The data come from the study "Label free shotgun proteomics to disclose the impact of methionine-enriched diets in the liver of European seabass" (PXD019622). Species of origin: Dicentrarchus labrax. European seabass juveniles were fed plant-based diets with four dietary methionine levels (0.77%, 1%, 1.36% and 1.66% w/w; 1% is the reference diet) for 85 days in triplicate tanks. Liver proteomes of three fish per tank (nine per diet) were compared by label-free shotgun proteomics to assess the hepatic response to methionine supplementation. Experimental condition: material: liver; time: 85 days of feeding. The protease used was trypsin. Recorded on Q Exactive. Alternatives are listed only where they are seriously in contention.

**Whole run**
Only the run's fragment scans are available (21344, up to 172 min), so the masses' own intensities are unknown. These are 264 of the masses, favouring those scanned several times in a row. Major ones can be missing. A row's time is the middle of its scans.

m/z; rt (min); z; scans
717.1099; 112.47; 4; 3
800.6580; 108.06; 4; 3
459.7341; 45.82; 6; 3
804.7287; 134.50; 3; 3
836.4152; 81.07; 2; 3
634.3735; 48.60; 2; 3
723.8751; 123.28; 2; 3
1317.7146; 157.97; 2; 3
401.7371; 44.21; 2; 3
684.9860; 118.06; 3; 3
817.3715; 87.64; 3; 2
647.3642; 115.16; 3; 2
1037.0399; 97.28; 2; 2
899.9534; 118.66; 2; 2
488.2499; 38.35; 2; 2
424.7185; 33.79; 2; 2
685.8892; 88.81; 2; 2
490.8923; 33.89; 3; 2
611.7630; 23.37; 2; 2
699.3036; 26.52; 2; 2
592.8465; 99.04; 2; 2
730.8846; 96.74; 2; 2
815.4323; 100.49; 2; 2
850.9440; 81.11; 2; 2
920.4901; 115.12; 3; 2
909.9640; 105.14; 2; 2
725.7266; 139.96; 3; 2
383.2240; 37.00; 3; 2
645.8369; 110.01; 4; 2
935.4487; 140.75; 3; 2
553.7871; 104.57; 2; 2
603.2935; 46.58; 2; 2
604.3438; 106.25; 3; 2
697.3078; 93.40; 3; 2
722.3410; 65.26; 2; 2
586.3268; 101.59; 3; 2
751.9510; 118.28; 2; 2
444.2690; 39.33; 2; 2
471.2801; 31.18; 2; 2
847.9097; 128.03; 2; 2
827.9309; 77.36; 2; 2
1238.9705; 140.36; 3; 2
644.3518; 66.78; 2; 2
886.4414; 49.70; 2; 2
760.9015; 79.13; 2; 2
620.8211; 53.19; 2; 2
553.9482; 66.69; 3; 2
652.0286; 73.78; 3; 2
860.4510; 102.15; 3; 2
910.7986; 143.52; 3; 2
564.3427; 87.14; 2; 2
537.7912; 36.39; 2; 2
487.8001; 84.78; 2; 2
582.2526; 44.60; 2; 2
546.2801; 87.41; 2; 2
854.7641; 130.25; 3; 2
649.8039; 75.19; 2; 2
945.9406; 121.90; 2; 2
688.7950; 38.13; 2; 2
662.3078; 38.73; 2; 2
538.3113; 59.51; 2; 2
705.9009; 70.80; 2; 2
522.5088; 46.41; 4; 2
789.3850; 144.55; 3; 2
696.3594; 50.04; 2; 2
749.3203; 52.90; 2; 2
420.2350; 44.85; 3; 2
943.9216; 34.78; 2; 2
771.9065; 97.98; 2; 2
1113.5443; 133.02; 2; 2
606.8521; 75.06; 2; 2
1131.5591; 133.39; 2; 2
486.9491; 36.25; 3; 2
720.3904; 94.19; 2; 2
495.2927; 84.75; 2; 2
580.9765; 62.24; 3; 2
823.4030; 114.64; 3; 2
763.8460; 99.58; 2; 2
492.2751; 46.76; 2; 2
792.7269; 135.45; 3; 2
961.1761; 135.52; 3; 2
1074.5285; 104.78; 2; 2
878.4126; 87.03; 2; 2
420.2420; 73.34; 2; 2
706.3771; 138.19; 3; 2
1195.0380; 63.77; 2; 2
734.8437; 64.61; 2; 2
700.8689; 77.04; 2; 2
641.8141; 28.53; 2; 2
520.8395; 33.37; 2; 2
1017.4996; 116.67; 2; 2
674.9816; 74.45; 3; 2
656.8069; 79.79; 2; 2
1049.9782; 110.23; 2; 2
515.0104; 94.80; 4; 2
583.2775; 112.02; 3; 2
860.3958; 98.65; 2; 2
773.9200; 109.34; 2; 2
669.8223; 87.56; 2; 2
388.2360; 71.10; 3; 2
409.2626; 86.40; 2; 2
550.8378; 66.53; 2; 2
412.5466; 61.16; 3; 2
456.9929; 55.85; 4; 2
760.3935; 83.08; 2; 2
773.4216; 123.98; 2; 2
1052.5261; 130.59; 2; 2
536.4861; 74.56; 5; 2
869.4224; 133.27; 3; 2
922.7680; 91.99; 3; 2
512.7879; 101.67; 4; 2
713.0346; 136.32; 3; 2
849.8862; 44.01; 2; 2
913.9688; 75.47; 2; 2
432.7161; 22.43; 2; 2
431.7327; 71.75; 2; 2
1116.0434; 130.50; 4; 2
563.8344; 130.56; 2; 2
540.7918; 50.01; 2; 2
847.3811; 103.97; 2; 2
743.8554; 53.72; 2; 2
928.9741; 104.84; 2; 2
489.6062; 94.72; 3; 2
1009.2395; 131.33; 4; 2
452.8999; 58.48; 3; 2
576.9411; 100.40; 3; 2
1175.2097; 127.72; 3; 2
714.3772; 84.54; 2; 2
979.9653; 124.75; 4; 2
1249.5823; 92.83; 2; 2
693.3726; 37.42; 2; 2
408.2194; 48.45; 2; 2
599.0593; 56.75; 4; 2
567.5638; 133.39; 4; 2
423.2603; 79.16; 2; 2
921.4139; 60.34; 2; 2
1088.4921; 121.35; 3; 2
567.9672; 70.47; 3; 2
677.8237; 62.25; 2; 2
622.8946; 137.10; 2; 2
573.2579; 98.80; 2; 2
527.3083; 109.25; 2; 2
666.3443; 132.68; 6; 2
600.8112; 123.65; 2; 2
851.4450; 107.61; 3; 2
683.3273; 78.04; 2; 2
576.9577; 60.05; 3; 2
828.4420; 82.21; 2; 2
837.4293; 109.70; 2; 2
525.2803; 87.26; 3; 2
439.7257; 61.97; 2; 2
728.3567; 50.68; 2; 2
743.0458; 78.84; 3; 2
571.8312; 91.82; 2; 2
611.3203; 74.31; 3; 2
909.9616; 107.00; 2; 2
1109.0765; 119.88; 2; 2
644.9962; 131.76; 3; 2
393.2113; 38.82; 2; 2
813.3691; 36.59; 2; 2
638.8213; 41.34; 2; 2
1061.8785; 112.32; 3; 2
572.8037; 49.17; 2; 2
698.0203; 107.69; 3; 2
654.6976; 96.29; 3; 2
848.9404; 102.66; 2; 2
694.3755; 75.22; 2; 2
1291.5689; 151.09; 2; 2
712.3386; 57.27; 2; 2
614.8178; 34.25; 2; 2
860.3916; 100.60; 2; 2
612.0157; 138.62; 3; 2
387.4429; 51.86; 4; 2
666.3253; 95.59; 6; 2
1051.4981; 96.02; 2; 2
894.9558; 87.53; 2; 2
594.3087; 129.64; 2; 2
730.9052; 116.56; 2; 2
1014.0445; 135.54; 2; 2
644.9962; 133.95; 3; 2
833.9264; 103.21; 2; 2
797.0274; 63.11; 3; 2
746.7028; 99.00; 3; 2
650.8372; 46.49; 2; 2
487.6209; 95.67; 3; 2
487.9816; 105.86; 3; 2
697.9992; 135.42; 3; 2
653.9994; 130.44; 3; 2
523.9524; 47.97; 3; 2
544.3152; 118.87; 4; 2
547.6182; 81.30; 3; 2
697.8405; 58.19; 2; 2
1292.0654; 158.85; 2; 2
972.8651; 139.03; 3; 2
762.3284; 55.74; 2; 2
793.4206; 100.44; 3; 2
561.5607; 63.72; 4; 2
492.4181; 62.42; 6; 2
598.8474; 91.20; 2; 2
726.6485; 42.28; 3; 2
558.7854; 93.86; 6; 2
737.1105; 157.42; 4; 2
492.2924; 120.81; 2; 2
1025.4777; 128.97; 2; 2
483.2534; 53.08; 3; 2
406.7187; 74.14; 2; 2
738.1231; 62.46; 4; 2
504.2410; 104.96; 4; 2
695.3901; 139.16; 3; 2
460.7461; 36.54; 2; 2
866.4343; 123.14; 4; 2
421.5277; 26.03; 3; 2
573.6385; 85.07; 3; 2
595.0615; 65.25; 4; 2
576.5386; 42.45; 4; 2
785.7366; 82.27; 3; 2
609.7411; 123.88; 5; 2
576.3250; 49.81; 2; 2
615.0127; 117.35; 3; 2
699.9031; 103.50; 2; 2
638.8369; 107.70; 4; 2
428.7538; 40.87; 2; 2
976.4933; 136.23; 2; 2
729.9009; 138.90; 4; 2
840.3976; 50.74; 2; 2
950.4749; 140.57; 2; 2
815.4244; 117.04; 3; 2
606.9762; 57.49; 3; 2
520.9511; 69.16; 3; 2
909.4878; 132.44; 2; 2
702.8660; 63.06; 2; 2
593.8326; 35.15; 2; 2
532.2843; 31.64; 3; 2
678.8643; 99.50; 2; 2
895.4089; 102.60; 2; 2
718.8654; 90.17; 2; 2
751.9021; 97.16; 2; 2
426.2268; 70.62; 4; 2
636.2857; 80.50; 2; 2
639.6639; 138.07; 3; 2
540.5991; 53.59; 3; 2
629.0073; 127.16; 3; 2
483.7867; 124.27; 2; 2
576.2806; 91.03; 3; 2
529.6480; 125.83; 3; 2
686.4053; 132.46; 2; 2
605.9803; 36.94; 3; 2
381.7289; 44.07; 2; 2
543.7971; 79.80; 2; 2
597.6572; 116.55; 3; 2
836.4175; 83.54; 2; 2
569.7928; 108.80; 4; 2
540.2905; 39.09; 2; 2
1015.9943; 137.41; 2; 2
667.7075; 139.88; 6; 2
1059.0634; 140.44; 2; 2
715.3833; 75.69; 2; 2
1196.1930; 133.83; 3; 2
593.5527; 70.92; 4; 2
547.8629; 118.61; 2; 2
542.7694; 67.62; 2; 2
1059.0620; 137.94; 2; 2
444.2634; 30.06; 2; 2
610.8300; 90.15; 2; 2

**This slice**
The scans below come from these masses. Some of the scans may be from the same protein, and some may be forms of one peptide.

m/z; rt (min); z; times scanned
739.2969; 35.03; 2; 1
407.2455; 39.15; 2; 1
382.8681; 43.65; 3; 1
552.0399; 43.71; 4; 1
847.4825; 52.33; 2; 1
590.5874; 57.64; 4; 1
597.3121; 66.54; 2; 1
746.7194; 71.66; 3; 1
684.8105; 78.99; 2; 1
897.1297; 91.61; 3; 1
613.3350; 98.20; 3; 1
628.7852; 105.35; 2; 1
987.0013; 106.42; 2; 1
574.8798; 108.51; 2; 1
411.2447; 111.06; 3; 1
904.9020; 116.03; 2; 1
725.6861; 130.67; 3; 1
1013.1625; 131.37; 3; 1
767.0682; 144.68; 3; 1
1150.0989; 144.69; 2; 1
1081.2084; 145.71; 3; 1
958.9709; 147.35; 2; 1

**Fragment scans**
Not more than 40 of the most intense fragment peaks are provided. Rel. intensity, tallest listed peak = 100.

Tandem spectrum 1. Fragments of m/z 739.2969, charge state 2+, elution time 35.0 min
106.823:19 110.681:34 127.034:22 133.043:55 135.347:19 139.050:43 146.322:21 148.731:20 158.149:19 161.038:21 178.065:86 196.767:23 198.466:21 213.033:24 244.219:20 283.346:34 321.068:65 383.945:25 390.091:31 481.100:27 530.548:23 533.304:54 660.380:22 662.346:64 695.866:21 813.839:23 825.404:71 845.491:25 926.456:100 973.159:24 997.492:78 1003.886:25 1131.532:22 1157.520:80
Peptide call: C(+57.02)C(+57.02)C(+57.02)ATYESASLR (99%)
Peak annotations:
y5+	533.304
y6+	662.346
y7+	825.404
y8+	926.456
y9+	997.492
y10+	1157.520
b2+	321.068
b3+	481.100
a1+	133.043

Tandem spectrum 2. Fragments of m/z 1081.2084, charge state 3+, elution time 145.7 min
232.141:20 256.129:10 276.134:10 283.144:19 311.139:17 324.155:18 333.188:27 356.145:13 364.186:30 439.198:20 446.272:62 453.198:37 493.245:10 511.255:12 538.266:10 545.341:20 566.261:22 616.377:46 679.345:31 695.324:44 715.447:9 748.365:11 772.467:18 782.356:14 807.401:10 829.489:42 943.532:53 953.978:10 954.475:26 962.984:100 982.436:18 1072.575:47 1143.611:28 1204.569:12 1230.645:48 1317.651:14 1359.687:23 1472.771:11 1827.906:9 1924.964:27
Peptide call: SIYFQPASFYIPPEELESAENGGVAVLTGR (99%)
Peak annotations:
y2+	232.141
y3+	333.188
y4+	446.272
y5+	545.341
y6+	616.377
y7+	715.447
y8+	772.467
y9+	829.489
y10+	943.532
y11+	1072.575
y12+	1143.611
y13+	1230.645
y14+	1359.687
y15+	1472.771
y18+	1827.906
y19+	1924.964
y19++	962.984
b3+	364.186
b4+	511.255
b7+	807.401
b10+	1204.569
b11+	1317.651
y19-H2O++	953.978
y19-NH3++	954.475
b4-H2O+	493.245
internal PAS	256.129
internal FQ	276.134
internal YF-CO	283.144
internal YF	311.139
internal PPE	324.155
internal PEE	356.145
internal YFQ	439.198
internal PPEE	453.198
internal PASFY	566.261
internal PASFYI	679.345
internal PPEELE	695.324

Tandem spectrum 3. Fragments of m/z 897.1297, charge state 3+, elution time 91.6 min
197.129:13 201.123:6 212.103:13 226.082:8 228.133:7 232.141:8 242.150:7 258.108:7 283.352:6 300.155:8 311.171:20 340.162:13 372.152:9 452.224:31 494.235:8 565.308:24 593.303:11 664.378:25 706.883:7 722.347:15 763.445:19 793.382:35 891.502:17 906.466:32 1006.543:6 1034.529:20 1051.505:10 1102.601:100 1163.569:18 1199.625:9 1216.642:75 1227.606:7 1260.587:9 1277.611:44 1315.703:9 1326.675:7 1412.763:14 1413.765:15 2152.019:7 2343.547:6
Peptide call: NLEHVEALQENPVNPNQVVIGYGR (99%)
Peak annotations:
y2+	232.141
y4+	452.224
y5+	565.308
y6+	664.378
y7+	763.445
y8+	891.502
y10+	1102.601
y11+	1216.642
y12+	1315.703
y13+	1412.763
y13++	706.883
b2+	228.133
b4+	494.235
b5+	593.303
b6+	722.347
b7+	793.382
b8+	906.466
b9+	1034.529
b10+	1163.569
b11+	1277.611
y11-NH3+	1199.625
b11-NH3+	1260.587
internal PV	197.129
internal NP	212.103
internal LQ	242.150
internal QE	258.108
internal VEA	300.155
internal NPV	311.171
internal PNQ	340.162
internal QEN	372.152
y13+ M+1	1413.765

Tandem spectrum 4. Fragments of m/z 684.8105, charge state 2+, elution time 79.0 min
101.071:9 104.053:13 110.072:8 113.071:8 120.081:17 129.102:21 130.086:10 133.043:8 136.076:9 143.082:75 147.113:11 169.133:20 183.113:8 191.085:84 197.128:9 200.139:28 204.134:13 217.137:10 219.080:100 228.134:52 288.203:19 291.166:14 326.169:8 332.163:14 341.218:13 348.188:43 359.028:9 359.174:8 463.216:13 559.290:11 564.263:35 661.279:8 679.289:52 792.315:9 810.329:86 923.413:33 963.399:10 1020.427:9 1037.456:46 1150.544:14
Peptide call: SMINLMDTDGSGK (99%)
Peak annotations:
y1+	147.113
y2+	204.134
y3+	291.166
y4+	348.188
y5+	463.216
y6+	564.263
y7+	679.289
y8+	810.329
y9+	923.413
y10+	1037.456
y11+	1150.544
b2+	219.080
b3+	332.163
b5+	559.290
y1-H2O+	129.102
y1-NH3+	130.086
y7-H2O+	661.279
y8-H2O+	792.315
y10-NH3+	1020.427
a2+	191.085
internal IN-CO	200.139
internal IN	228.134
internal INL	341.218
internal MIN	359.174
Imm-M	104.053

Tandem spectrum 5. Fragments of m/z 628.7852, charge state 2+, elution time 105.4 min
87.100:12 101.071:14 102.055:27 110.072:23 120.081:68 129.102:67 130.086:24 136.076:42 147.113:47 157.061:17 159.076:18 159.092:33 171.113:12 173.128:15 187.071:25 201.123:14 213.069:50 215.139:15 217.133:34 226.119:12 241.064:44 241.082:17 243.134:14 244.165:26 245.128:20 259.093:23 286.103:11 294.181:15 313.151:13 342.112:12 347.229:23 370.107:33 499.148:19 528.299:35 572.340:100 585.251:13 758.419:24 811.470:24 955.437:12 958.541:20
Peptide call: C(+39.99)PEEWPQSLK (75%)
Peak annotations:
y1+	147.113
y3+	347.229
y5+	572.340
y6+	758.419
b2+	241.064
b3+	370.107
b4+	499.148
y1-H2O+	129.102
y1-NH3+	130.086
a2+	213.069
a3+	342.112
internal PQS	313.151
Imm-Q	101.071
Imm-E	102.055
Imm-W	159.092

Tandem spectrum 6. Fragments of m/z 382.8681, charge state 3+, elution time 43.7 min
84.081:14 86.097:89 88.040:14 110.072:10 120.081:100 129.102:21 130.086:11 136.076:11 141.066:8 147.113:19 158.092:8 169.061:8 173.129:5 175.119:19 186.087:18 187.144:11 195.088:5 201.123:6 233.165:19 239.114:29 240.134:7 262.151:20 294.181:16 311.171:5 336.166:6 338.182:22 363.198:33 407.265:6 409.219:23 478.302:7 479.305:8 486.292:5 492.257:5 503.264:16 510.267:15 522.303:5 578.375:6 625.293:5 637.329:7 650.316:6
Peptide call: THVALDFTSR (99%)
Peak annotations:
y1+	175.119
y2+	262.151
y3+	363.198
y4+	510.267
y5+	625.293
b2+	239.114
b3+	338.182
b4+	409.219
b5+	522.303
b6+	637.329
y1-NH3+	158.092
y4-H2O+	492.257
Imm-L/I	86.097
Imm-D	88.040
Imm-H	110.072
Imm-F	120.081

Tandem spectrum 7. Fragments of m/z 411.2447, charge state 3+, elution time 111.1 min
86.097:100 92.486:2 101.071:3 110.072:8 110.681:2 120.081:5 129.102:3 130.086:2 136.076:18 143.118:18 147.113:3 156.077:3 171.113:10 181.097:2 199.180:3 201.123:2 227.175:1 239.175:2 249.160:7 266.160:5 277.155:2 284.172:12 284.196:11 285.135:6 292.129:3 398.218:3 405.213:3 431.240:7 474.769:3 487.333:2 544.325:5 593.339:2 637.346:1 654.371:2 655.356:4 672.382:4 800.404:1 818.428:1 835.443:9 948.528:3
Peptide call: LGLLYQLFHK (99%)
Peak annotations:
y1+	147.113
y2+	284.172
y3+	431.240
y4+	544.325
y5+	672.382
y6+	835.443
y7+	948.528
y7++	474.769
b2+	171.113
b3+	284.196
y1-H2O+	129.102
y1-NH3+	130.086
y2-H2O+	266.160
y5-NH3+	655.356
a2+	143.118
internal LL-CO	199.180
internal LL	227.175
internal LY-CO	249.160
internal LY	277.155
internal FH	285.135
internal YQ	292.129
internal LFH	398.218
internal LYQ	405.213
Imm-L/I	86.097
Imm-Q	101.071
Imm-H	110.072
Imm-F	120.081
Imm-Y	136.076

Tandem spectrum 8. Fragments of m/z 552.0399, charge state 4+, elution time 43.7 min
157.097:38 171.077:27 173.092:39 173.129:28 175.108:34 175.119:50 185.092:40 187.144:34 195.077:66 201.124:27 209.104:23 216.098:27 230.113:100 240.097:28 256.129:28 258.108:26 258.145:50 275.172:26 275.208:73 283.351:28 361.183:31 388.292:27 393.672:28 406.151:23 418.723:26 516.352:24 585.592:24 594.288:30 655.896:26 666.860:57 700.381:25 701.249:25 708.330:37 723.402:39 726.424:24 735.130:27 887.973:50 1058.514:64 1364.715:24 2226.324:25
Peptide call: TQTTAEQITDRDLSEQIKK (90%)
Peak annotations:
y2+	275.208
y3+	388.292
y4+	516.352
y11++	666.860
y12++	723.402
b2+	230.113

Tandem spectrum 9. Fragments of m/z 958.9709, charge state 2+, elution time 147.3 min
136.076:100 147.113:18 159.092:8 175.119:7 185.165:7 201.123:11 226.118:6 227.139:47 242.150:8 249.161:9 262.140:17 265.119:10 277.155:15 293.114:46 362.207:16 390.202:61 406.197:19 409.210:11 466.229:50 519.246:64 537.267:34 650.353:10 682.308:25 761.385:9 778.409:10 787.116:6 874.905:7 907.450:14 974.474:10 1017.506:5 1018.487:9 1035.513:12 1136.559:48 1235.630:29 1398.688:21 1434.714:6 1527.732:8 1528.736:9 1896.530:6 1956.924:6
Peptide call: no reliable match

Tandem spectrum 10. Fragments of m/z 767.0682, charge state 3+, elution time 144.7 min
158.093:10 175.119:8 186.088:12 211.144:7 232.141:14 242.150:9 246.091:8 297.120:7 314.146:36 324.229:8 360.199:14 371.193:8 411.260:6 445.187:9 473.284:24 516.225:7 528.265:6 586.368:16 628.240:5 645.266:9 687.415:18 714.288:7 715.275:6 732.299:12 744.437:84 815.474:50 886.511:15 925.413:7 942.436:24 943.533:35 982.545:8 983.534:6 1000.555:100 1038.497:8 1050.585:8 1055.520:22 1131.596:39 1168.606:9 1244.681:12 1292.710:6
Peptide call: NAQMAESPLLLMGGAAGTLLQGR (99%)
Peak annotations:
y1+	175.119
y2+	232.141
y3+	360.199
y4+	473.284
y5+	586.368
y6+	687.415
y7+	744.437
y8+	815.474
y9+	886.511
y10+	943.533
y11+	1000.555
y12+	1131.596
y13+	1244.681
b2+	186.088
b3+	314.146
b4+	445.187
b5+	516.225
b6+	645.266
b7+	732.299
b9+	942.436
b10+	1055.520
b11+	1168.606
y11-H2O+	982.545
y11-NH3+	983.534
b3-NH3+	297.120
b6-NH3+	628.240
b7-H2O+	714.288
b7-NH3+	715.275
b9-NH3+	925.413
b10-NH3+	1038.497
a2+	158.093
internal PL	211.144
internal LQ	242.150
internal MGG	246.091
internal PLL	324.229
internal SPLL	411.260

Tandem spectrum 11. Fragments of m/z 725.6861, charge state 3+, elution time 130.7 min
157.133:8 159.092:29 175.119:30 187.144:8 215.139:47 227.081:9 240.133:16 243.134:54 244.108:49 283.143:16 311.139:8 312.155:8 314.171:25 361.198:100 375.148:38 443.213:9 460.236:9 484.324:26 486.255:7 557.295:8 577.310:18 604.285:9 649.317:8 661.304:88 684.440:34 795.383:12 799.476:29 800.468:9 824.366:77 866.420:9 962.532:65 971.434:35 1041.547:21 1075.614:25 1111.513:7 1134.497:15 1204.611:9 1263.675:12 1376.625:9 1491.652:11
Peptide call: LEAIEKDLEYFYGQDWR (99%)
Peak annotations:
y1+	175.119
y2+	361.198
y4+	604.285
y5+	661.304
y6+	824.366
y7+	971.434
y8+	1134.497
y10+	1376.625
y11+	1491.652
b2+	243.134
b3+	314.171
b9+	1041.547
b10+	1204.611
a2+	215.139
internal YF-CO	283.143
internal YF	311.139
internal EAIE	443.213
internal IEKD	486.255
Imm-W	159.092

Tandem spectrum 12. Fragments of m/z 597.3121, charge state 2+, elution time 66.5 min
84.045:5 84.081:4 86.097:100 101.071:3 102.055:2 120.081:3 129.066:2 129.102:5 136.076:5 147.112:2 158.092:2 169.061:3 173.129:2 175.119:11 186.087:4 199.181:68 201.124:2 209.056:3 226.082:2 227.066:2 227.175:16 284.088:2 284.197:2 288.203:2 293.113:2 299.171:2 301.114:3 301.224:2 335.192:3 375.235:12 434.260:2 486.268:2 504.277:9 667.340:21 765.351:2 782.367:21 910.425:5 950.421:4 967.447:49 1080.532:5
Peptide call: LLGQDYESLR (99%)
Peak annotations:
y1+	175.119
y2+	288.203
y3+	375.235
y4+	504.277
y5+	667.340
y6+	782.367
y7+	910.425
y8+	967.447
y9+	1080.532
b2+	227.175
b3+	284.197
y1-NH3+	158.092
y4-H2O+	486.268
y8-NH3+	950.421
a2+	199.181
internal SL-CO	173.129
internal GQ	186.087
internal SL	201.124
internal YE	293.113
internal LGQ	299.171
internal GQD	301.114
Imm-E-H2O	84.045
Imm-L/I	86.097
Imm-Q	101.071
Imm-E	102.055
Imm-Y	136.076

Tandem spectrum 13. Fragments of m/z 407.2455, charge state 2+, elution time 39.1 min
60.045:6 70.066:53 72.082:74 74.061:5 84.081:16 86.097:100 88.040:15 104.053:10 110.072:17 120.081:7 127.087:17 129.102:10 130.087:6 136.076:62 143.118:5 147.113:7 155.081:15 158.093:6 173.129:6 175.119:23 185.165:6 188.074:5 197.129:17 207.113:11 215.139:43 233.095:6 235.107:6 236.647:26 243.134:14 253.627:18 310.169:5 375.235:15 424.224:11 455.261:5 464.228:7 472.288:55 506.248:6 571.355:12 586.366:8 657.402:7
Peptide call: EIVPTVR (95%)
Peak annotations:
y1+	175.119
y3+	375.235
y4+	472.288
y4++	236.647
y5+	571.355
b2+	243.134
y1-NH3+	158.093
y4-NH3+	455.261
a2+	215.139
internal VP	197.129
Imm-P	70.066
Imm-V	72.082
Imm-T	74.061
Imm-L/I	86.097

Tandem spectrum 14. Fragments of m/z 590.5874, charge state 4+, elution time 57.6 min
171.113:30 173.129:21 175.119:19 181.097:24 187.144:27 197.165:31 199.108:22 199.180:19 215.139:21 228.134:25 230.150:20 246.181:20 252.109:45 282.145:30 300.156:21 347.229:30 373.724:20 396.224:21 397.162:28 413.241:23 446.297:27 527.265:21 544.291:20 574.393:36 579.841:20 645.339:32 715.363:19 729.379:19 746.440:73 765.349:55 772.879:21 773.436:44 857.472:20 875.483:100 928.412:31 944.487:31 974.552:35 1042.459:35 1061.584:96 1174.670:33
Peptide call: KIGNMTKPTTIISVEGDKVTVK (99%)
Peak annotations:
y2+	246.181
y3+	347.229
y4+	446.297
y5+	574.393
y7+	746.440
y7++	373.724
y8+	875.483
y9+	974.552
y10+	1061.584
y11+	1174.670
b5+	544.291
b6+	645.339
b7+	773.436
y4-NH3++	215.139
y8-H2O+	857.472
b4-NH3+	396.224
b5-NH3+	527.265
internal IG	171.113
internal PT-H2O	181.097
internal PT	199.108
internal TK	230.150
internal PTT-H2O	282.145
internal PTT	300.156
internal PTTI	413.241

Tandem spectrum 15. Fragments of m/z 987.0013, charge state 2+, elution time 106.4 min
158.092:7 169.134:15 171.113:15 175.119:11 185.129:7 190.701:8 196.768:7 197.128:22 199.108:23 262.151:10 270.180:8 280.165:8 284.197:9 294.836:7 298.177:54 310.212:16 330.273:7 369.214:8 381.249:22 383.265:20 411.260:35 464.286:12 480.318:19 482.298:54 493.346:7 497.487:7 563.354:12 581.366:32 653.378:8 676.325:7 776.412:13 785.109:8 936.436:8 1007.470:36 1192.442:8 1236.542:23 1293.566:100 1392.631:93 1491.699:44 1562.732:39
Peptide call: TPVIAVVGNDAC(+57.02)WSQISR (99%)
Peak annotations:
y1+	175.119
y2+	262.151
y6+	776.412
y7+	936.436
y8+	1007.470
y10+	1236.542
y11+	1293.566
y12+	1392.631
y13+	1491.699
y14+	1562.732
b2+	199.108
b3+	298.177
b4+	411.260
b5+	482.298
b6+	581.366
y1-NH3+	158.092
b3-H2O+	280.165
b5-H2O+	464.286
b6-H2O+	563.354
a2+	171.113
a3+	270.180
a4+	383.265
internal PV-CO	169.134
internal IA	185.129
internal PV	197.128
internal VIA	284.197
internal PVI	310.212
internal PVIA	381.249
internal PVIAV	480.318

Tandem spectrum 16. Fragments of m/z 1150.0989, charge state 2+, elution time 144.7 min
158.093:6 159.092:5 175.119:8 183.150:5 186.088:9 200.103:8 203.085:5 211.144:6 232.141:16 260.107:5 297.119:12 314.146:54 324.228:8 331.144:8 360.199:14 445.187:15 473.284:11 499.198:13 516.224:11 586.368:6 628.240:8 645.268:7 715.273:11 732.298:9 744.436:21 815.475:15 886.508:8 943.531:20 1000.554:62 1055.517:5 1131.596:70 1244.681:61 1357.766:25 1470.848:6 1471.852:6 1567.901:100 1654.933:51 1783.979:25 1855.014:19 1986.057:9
The same neutral mass as scan 10, in a different charge state and at about the same time. Recurring here: scan 10's y5+, y7+, y8+, y9+, y10+, y11+, y12+ and y13+.
Peptide call: NAQMAESPLLLMGGAAGTLLQGR (99%)
Peak annotations:
y1+	175.119
y2+	232.141
y3+	360.199
y4+	473.284
y5+	586.368
y7+	744.436
y8+	815.475
y9+	886.508
y10+	943.531
y11+	1000.554
y12+	1131.596
y13+	1244.681
y14+	1357.766
y15+	1470.848
y16+	1567.901
y17+	1654.933
y18+	1783.979
y19+	1855.014
y20+	1986.057
b2+	186.088
b3+	314.146
b4+	445.187
b5+	516.224
b6+	645.268
b7+	732.298
b10+	1055.517
b3-NH3+	297.119
b5-NH3+	499.198
b6-NH3+	628.240
b7-NH3+	715.273
a2+	158.093
internal PL-CO	183.150
internal AQ	200.103
internal MA	203.085
internal PL	211.144
internal QM	260.107
internal PLL	324.228
internal AQM	331.144
y15+ M+1	1471.852

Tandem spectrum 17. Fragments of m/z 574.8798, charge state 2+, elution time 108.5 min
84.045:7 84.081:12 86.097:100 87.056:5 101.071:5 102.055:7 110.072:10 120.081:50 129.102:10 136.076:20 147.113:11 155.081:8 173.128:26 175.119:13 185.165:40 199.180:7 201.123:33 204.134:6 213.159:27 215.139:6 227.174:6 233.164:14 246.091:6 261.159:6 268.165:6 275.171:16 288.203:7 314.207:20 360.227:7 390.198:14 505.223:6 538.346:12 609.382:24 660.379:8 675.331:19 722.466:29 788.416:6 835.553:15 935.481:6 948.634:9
Peptide call: SLLLLAHLIR (99%)
Peak annotations:
y1+	175.119
y2+	288.203
y4+	538.346
y5+	609.382
y6+	722.466
y7+	835.553
y8+	948.634
b2+	201.123
b3+	314.207
a2+	173.128
internal LL-CO	199.180
internal LL	227.174
Imm-L/I	86.097
Imm-H	110.072

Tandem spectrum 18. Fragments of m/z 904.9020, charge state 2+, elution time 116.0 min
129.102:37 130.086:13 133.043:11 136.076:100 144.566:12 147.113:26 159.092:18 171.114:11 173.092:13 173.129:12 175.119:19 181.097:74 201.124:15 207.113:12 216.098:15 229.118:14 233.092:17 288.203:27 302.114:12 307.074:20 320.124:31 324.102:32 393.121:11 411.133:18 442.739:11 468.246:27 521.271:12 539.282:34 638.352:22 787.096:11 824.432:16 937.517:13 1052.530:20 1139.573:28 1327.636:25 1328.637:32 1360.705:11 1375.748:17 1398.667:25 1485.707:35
Peptide call: YC(+57.02)SAGMSDLWVASSFK (99%)
Peak annotations:
y1+	147.113
y4+	468.246
y5+	539.282
y6+	638.352
y7+	824.432
y8+	937.517
y10+	1139.573
y12+	1327.636
y13+	1398.667
y14+	1485.707
b2+	324.102
b3+	411.133
y1-H2O+	129.102
y1-NH3+	130.086
y5-H2O+	521.271
b3-H2O+	393.121
internal VA	171.114
internal DL-CO	201.124
internal SAG	216.098
internal DL	229.118
Imm-C(cam)	133.043
Imm-Y	136.076
Imm-W	159.092
y12+ M+1	1328.637

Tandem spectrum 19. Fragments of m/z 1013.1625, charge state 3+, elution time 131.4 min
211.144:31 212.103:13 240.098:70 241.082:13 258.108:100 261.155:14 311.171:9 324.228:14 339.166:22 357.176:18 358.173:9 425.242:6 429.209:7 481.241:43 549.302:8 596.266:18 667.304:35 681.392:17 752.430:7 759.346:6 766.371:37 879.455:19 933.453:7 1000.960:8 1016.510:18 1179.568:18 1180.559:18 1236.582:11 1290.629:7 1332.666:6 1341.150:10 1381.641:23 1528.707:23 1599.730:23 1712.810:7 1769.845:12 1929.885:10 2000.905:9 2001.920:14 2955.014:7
Peptide call: EQVPILGSNVAC(+57.02)GLAFSDYHIVADGYGGK (99%)
Peak annotations:
y3+	261.155
y5+	481.241
y6+	596.266
y7+	667.304
y8+	766.371
y9+	879.455
y10+	1016.510
y11+	1179.568
y13+	1381.641
y14+	1528.707
y15+	1599.730
y16+	1712.810
y17+	1769.845
y18+	1929.885
y19+	2000.905
y19++	1000.960
y26++	1341.150
b2+	258.108
b3+	357.176
b2-H2O+	240.098
b2-NH3+	241.082
b3-H2O+	339.166
b5-H2O+	549.302
internal PI	211.144
internal PIL	324.228
internal GSNV	358.173
y19+ M+1	2001.920

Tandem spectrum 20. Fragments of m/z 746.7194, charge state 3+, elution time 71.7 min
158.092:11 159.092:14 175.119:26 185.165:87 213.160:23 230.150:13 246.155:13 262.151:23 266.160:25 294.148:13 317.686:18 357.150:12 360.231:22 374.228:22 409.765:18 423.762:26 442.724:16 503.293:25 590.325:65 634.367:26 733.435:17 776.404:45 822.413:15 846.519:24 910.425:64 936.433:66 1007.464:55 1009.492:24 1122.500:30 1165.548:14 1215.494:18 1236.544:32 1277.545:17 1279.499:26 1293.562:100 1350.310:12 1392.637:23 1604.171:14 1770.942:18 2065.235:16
Relative to scan 15, the neutral mass is about 265.15 Da heavier. Recurring here: scan 15's y1+, y2+, y6+, y7+, y8+, y10+, y11+ and y12+. Shifted by that mass: scan 15's b6+ to 846.519 (b8+ here).
Peptide call: HKTPVIAVVGNDAC(+57.02)WSQISR (95%)
Peak annotations:
y1+	175.119
y2+	262.151
y4+	503.293
y5+	590.325
y6+	776.404
y7+	936.433
y8+	1007.464
y9+	1122.500
y10+	1236.544
y11+	1293.562
y12+	1392.637
b2+	266.160
b7++	374.228
b8+	846.519
b8++	423.762
y1-NH3+	158.092
internal VI-CO	185.165
internal VI	213.160
internal KT	230.150
Imm-W	159.092

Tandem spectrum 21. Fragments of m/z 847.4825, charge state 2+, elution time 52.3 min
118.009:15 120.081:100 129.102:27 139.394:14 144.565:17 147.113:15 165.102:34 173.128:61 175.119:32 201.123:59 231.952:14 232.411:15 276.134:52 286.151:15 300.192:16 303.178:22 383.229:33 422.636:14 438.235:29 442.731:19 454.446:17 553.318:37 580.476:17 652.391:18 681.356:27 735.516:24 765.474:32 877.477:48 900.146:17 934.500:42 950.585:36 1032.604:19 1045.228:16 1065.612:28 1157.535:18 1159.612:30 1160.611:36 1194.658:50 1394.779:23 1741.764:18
Peptide call: SIVTVEDGKLVHIQR (99%)
Peak annotations:
y1+	175.119
y2+	303.178
y4+	553.318
y5+	652.391
y6+	765.474
y8+	950.585
y9+	1065.612
y10+	1194.658
y12+	1394.779
b2+	201.123
b3+	300.192
y2-NH3+	286.151
b4-H2O+	383.229
a2+	173.128
Probably mixed in: FQDSGPQGPVGSVYQK (2+), giving y1+ 147.113, b2+ 276.134, y3+ 438.235, y6+ 681.356, y8+ 877.477, y9+ 934.500, y11+ 1159.612

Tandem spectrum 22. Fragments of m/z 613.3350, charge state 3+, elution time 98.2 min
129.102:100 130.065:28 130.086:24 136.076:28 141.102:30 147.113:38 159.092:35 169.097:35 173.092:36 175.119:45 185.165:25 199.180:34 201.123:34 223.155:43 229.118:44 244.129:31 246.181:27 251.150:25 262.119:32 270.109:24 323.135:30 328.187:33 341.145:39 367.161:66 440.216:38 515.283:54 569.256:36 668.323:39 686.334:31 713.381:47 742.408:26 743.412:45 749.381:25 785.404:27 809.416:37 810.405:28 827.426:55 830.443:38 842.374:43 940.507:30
Peptide call: EATGVEVVLINTPPGDVK (90%)
Peak annotations:
y1+	147.113
y2+	246.181
y5+	515.283
y7+	713.381
y8+	827.426
y9+	940.507
b7+	686.334
b8+	785.404
y1-H2O+	129.102
y1-NH3+	130.086
y8-H2O+	809.416
y8-NH3+	810.405
b4-H2O+	341.145
b5-H2O+	440.216
b6-H2O+	569.256
b7-H2O+	668.323
a2+	173.092
internal PGD	270.109
internal VEV	328.187
internal PPGD	367.161

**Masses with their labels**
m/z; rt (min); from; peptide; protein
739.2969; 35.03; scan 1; C(+57.02)C(+57.02)C(+57.02)ATYESASLR; Carnitine O-acetyltransferase a (A0A8C4F0H7)
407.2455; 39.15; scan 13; EIVPTVR; 2-hydroxyacyl-CoA lyase 2 (A0A8C4EM05)
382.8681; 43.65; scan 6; THVALDFTSR; llgl2
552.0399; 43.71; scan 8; TQTTAEQITDRDLSEQIKK; Heme oxygenase (A1YVV0)
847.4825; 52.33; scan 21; SIVTVEDGKLVHIQR; Cellular retinoic acid-binding protein 1 (A0A8C4EBW9)
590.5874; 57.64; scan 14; KIGNMTKPTTIISVEGDKVTVK; Cellular retinoic acid-binding protein 1 (A0A8C4EBW9)
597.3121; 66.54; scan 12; LLGQDYESLR; capn1
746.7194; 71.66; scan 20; HKTPVIAVVGNDAC(+57.02)WSQISR; 2-hydroxyacyl-CoA lyase 2 (A0A8C4EM05)
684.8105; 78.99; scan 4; SMINLMDTDGSGK; capn1
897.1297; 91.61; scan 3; NLEHVEALQENPVNPNQVVIGYGR; llgl2
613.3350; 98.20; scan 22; EATGVEVVLINTPPGDVK; hyi
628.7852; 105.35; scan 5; C(+39.99)PEEWPQSLK (uncertain); 2-hydroxyacyl-CoA lyase 2 (A0A8C4EM05), if the peptide is right
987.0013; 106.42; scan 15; TPVIAVVGNDAC(+57.02)WSQISR; 2-hydroxyacyl-CoA lyase 2 (A0A8C4EM05)
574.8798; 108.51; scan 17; SLLLLAHLIR; clint1a
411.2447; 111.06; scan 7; LGLLYQLFHK; 2-hydroxyacyl-CoA lyase 2 (A0A8C4EM05)
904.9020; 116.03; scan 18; YC(+57.02)SAGMSDLWVASSFK; beta-N-acetylhexosaminidase (A0A8C4DY28)
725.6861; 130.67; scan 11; LEAIEKDLEYFYGQDWR; Heme oxygenase (A1YVV0)
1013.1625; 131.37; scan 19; EQVPILGSNVAC(+57.02)GLAFSDYHIVADGYGGK; 2-hydroxyacyl-CoA lyase 2 (A0A8C4EM05)
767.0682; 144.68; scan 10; NAQMAESPLLLMGGAAGTLLQGR; 2-hydroxyacyl-CoA lyase 2 (A0A8C4EM05)
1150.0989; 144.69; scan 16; NAQMAESPLLLMGGAAGTLLQGR; 2-hydroxyacyl-CoA lyase 2 (A0A8C4EM05)
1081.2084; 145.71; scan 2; SIYFQPASFYIPPEELESAENGGVAVLTGR; aifm1
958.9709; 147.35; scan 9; unknown; -

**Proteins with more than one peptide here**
- Scans 3 and 6: 2 peptides of LLGL scribble cell polarity complex component 2 (llgl2, A0A8C4EP46). These scans cover residues 187-210 and 322-331 of its 1050 residues.
- Scans 4 and 12: 2 peptides of Calpain-1 catalytic subunit (capn1, A0A8C4HFM4). These scans cover residues 33-42 and 585-597 of its 748 residues.
- Scans 7, 10, 13, 15, 16, 19 and 20: 6 peptides of 2-hydroxyacyl-CoA lyase 2 (A0A8C4EM05). These scans cover residues 36-45, 135-157, 184-190 and 537-585 of its 632 residues. Scan 5 may belong here too.
- Scans 8 and 11: 2 peptides of Heme oxygenase (LOC127354161, A1YVV0). These scans cover residues 7-25 and 92-108 of its 277 residues.
- Scans 14 and 21: 2 peptides of Cellular retinoic acid-binding protein 1 (A0A8C4EBW9). These scans cover residues 90-111 and 141-155 of its 191 residues.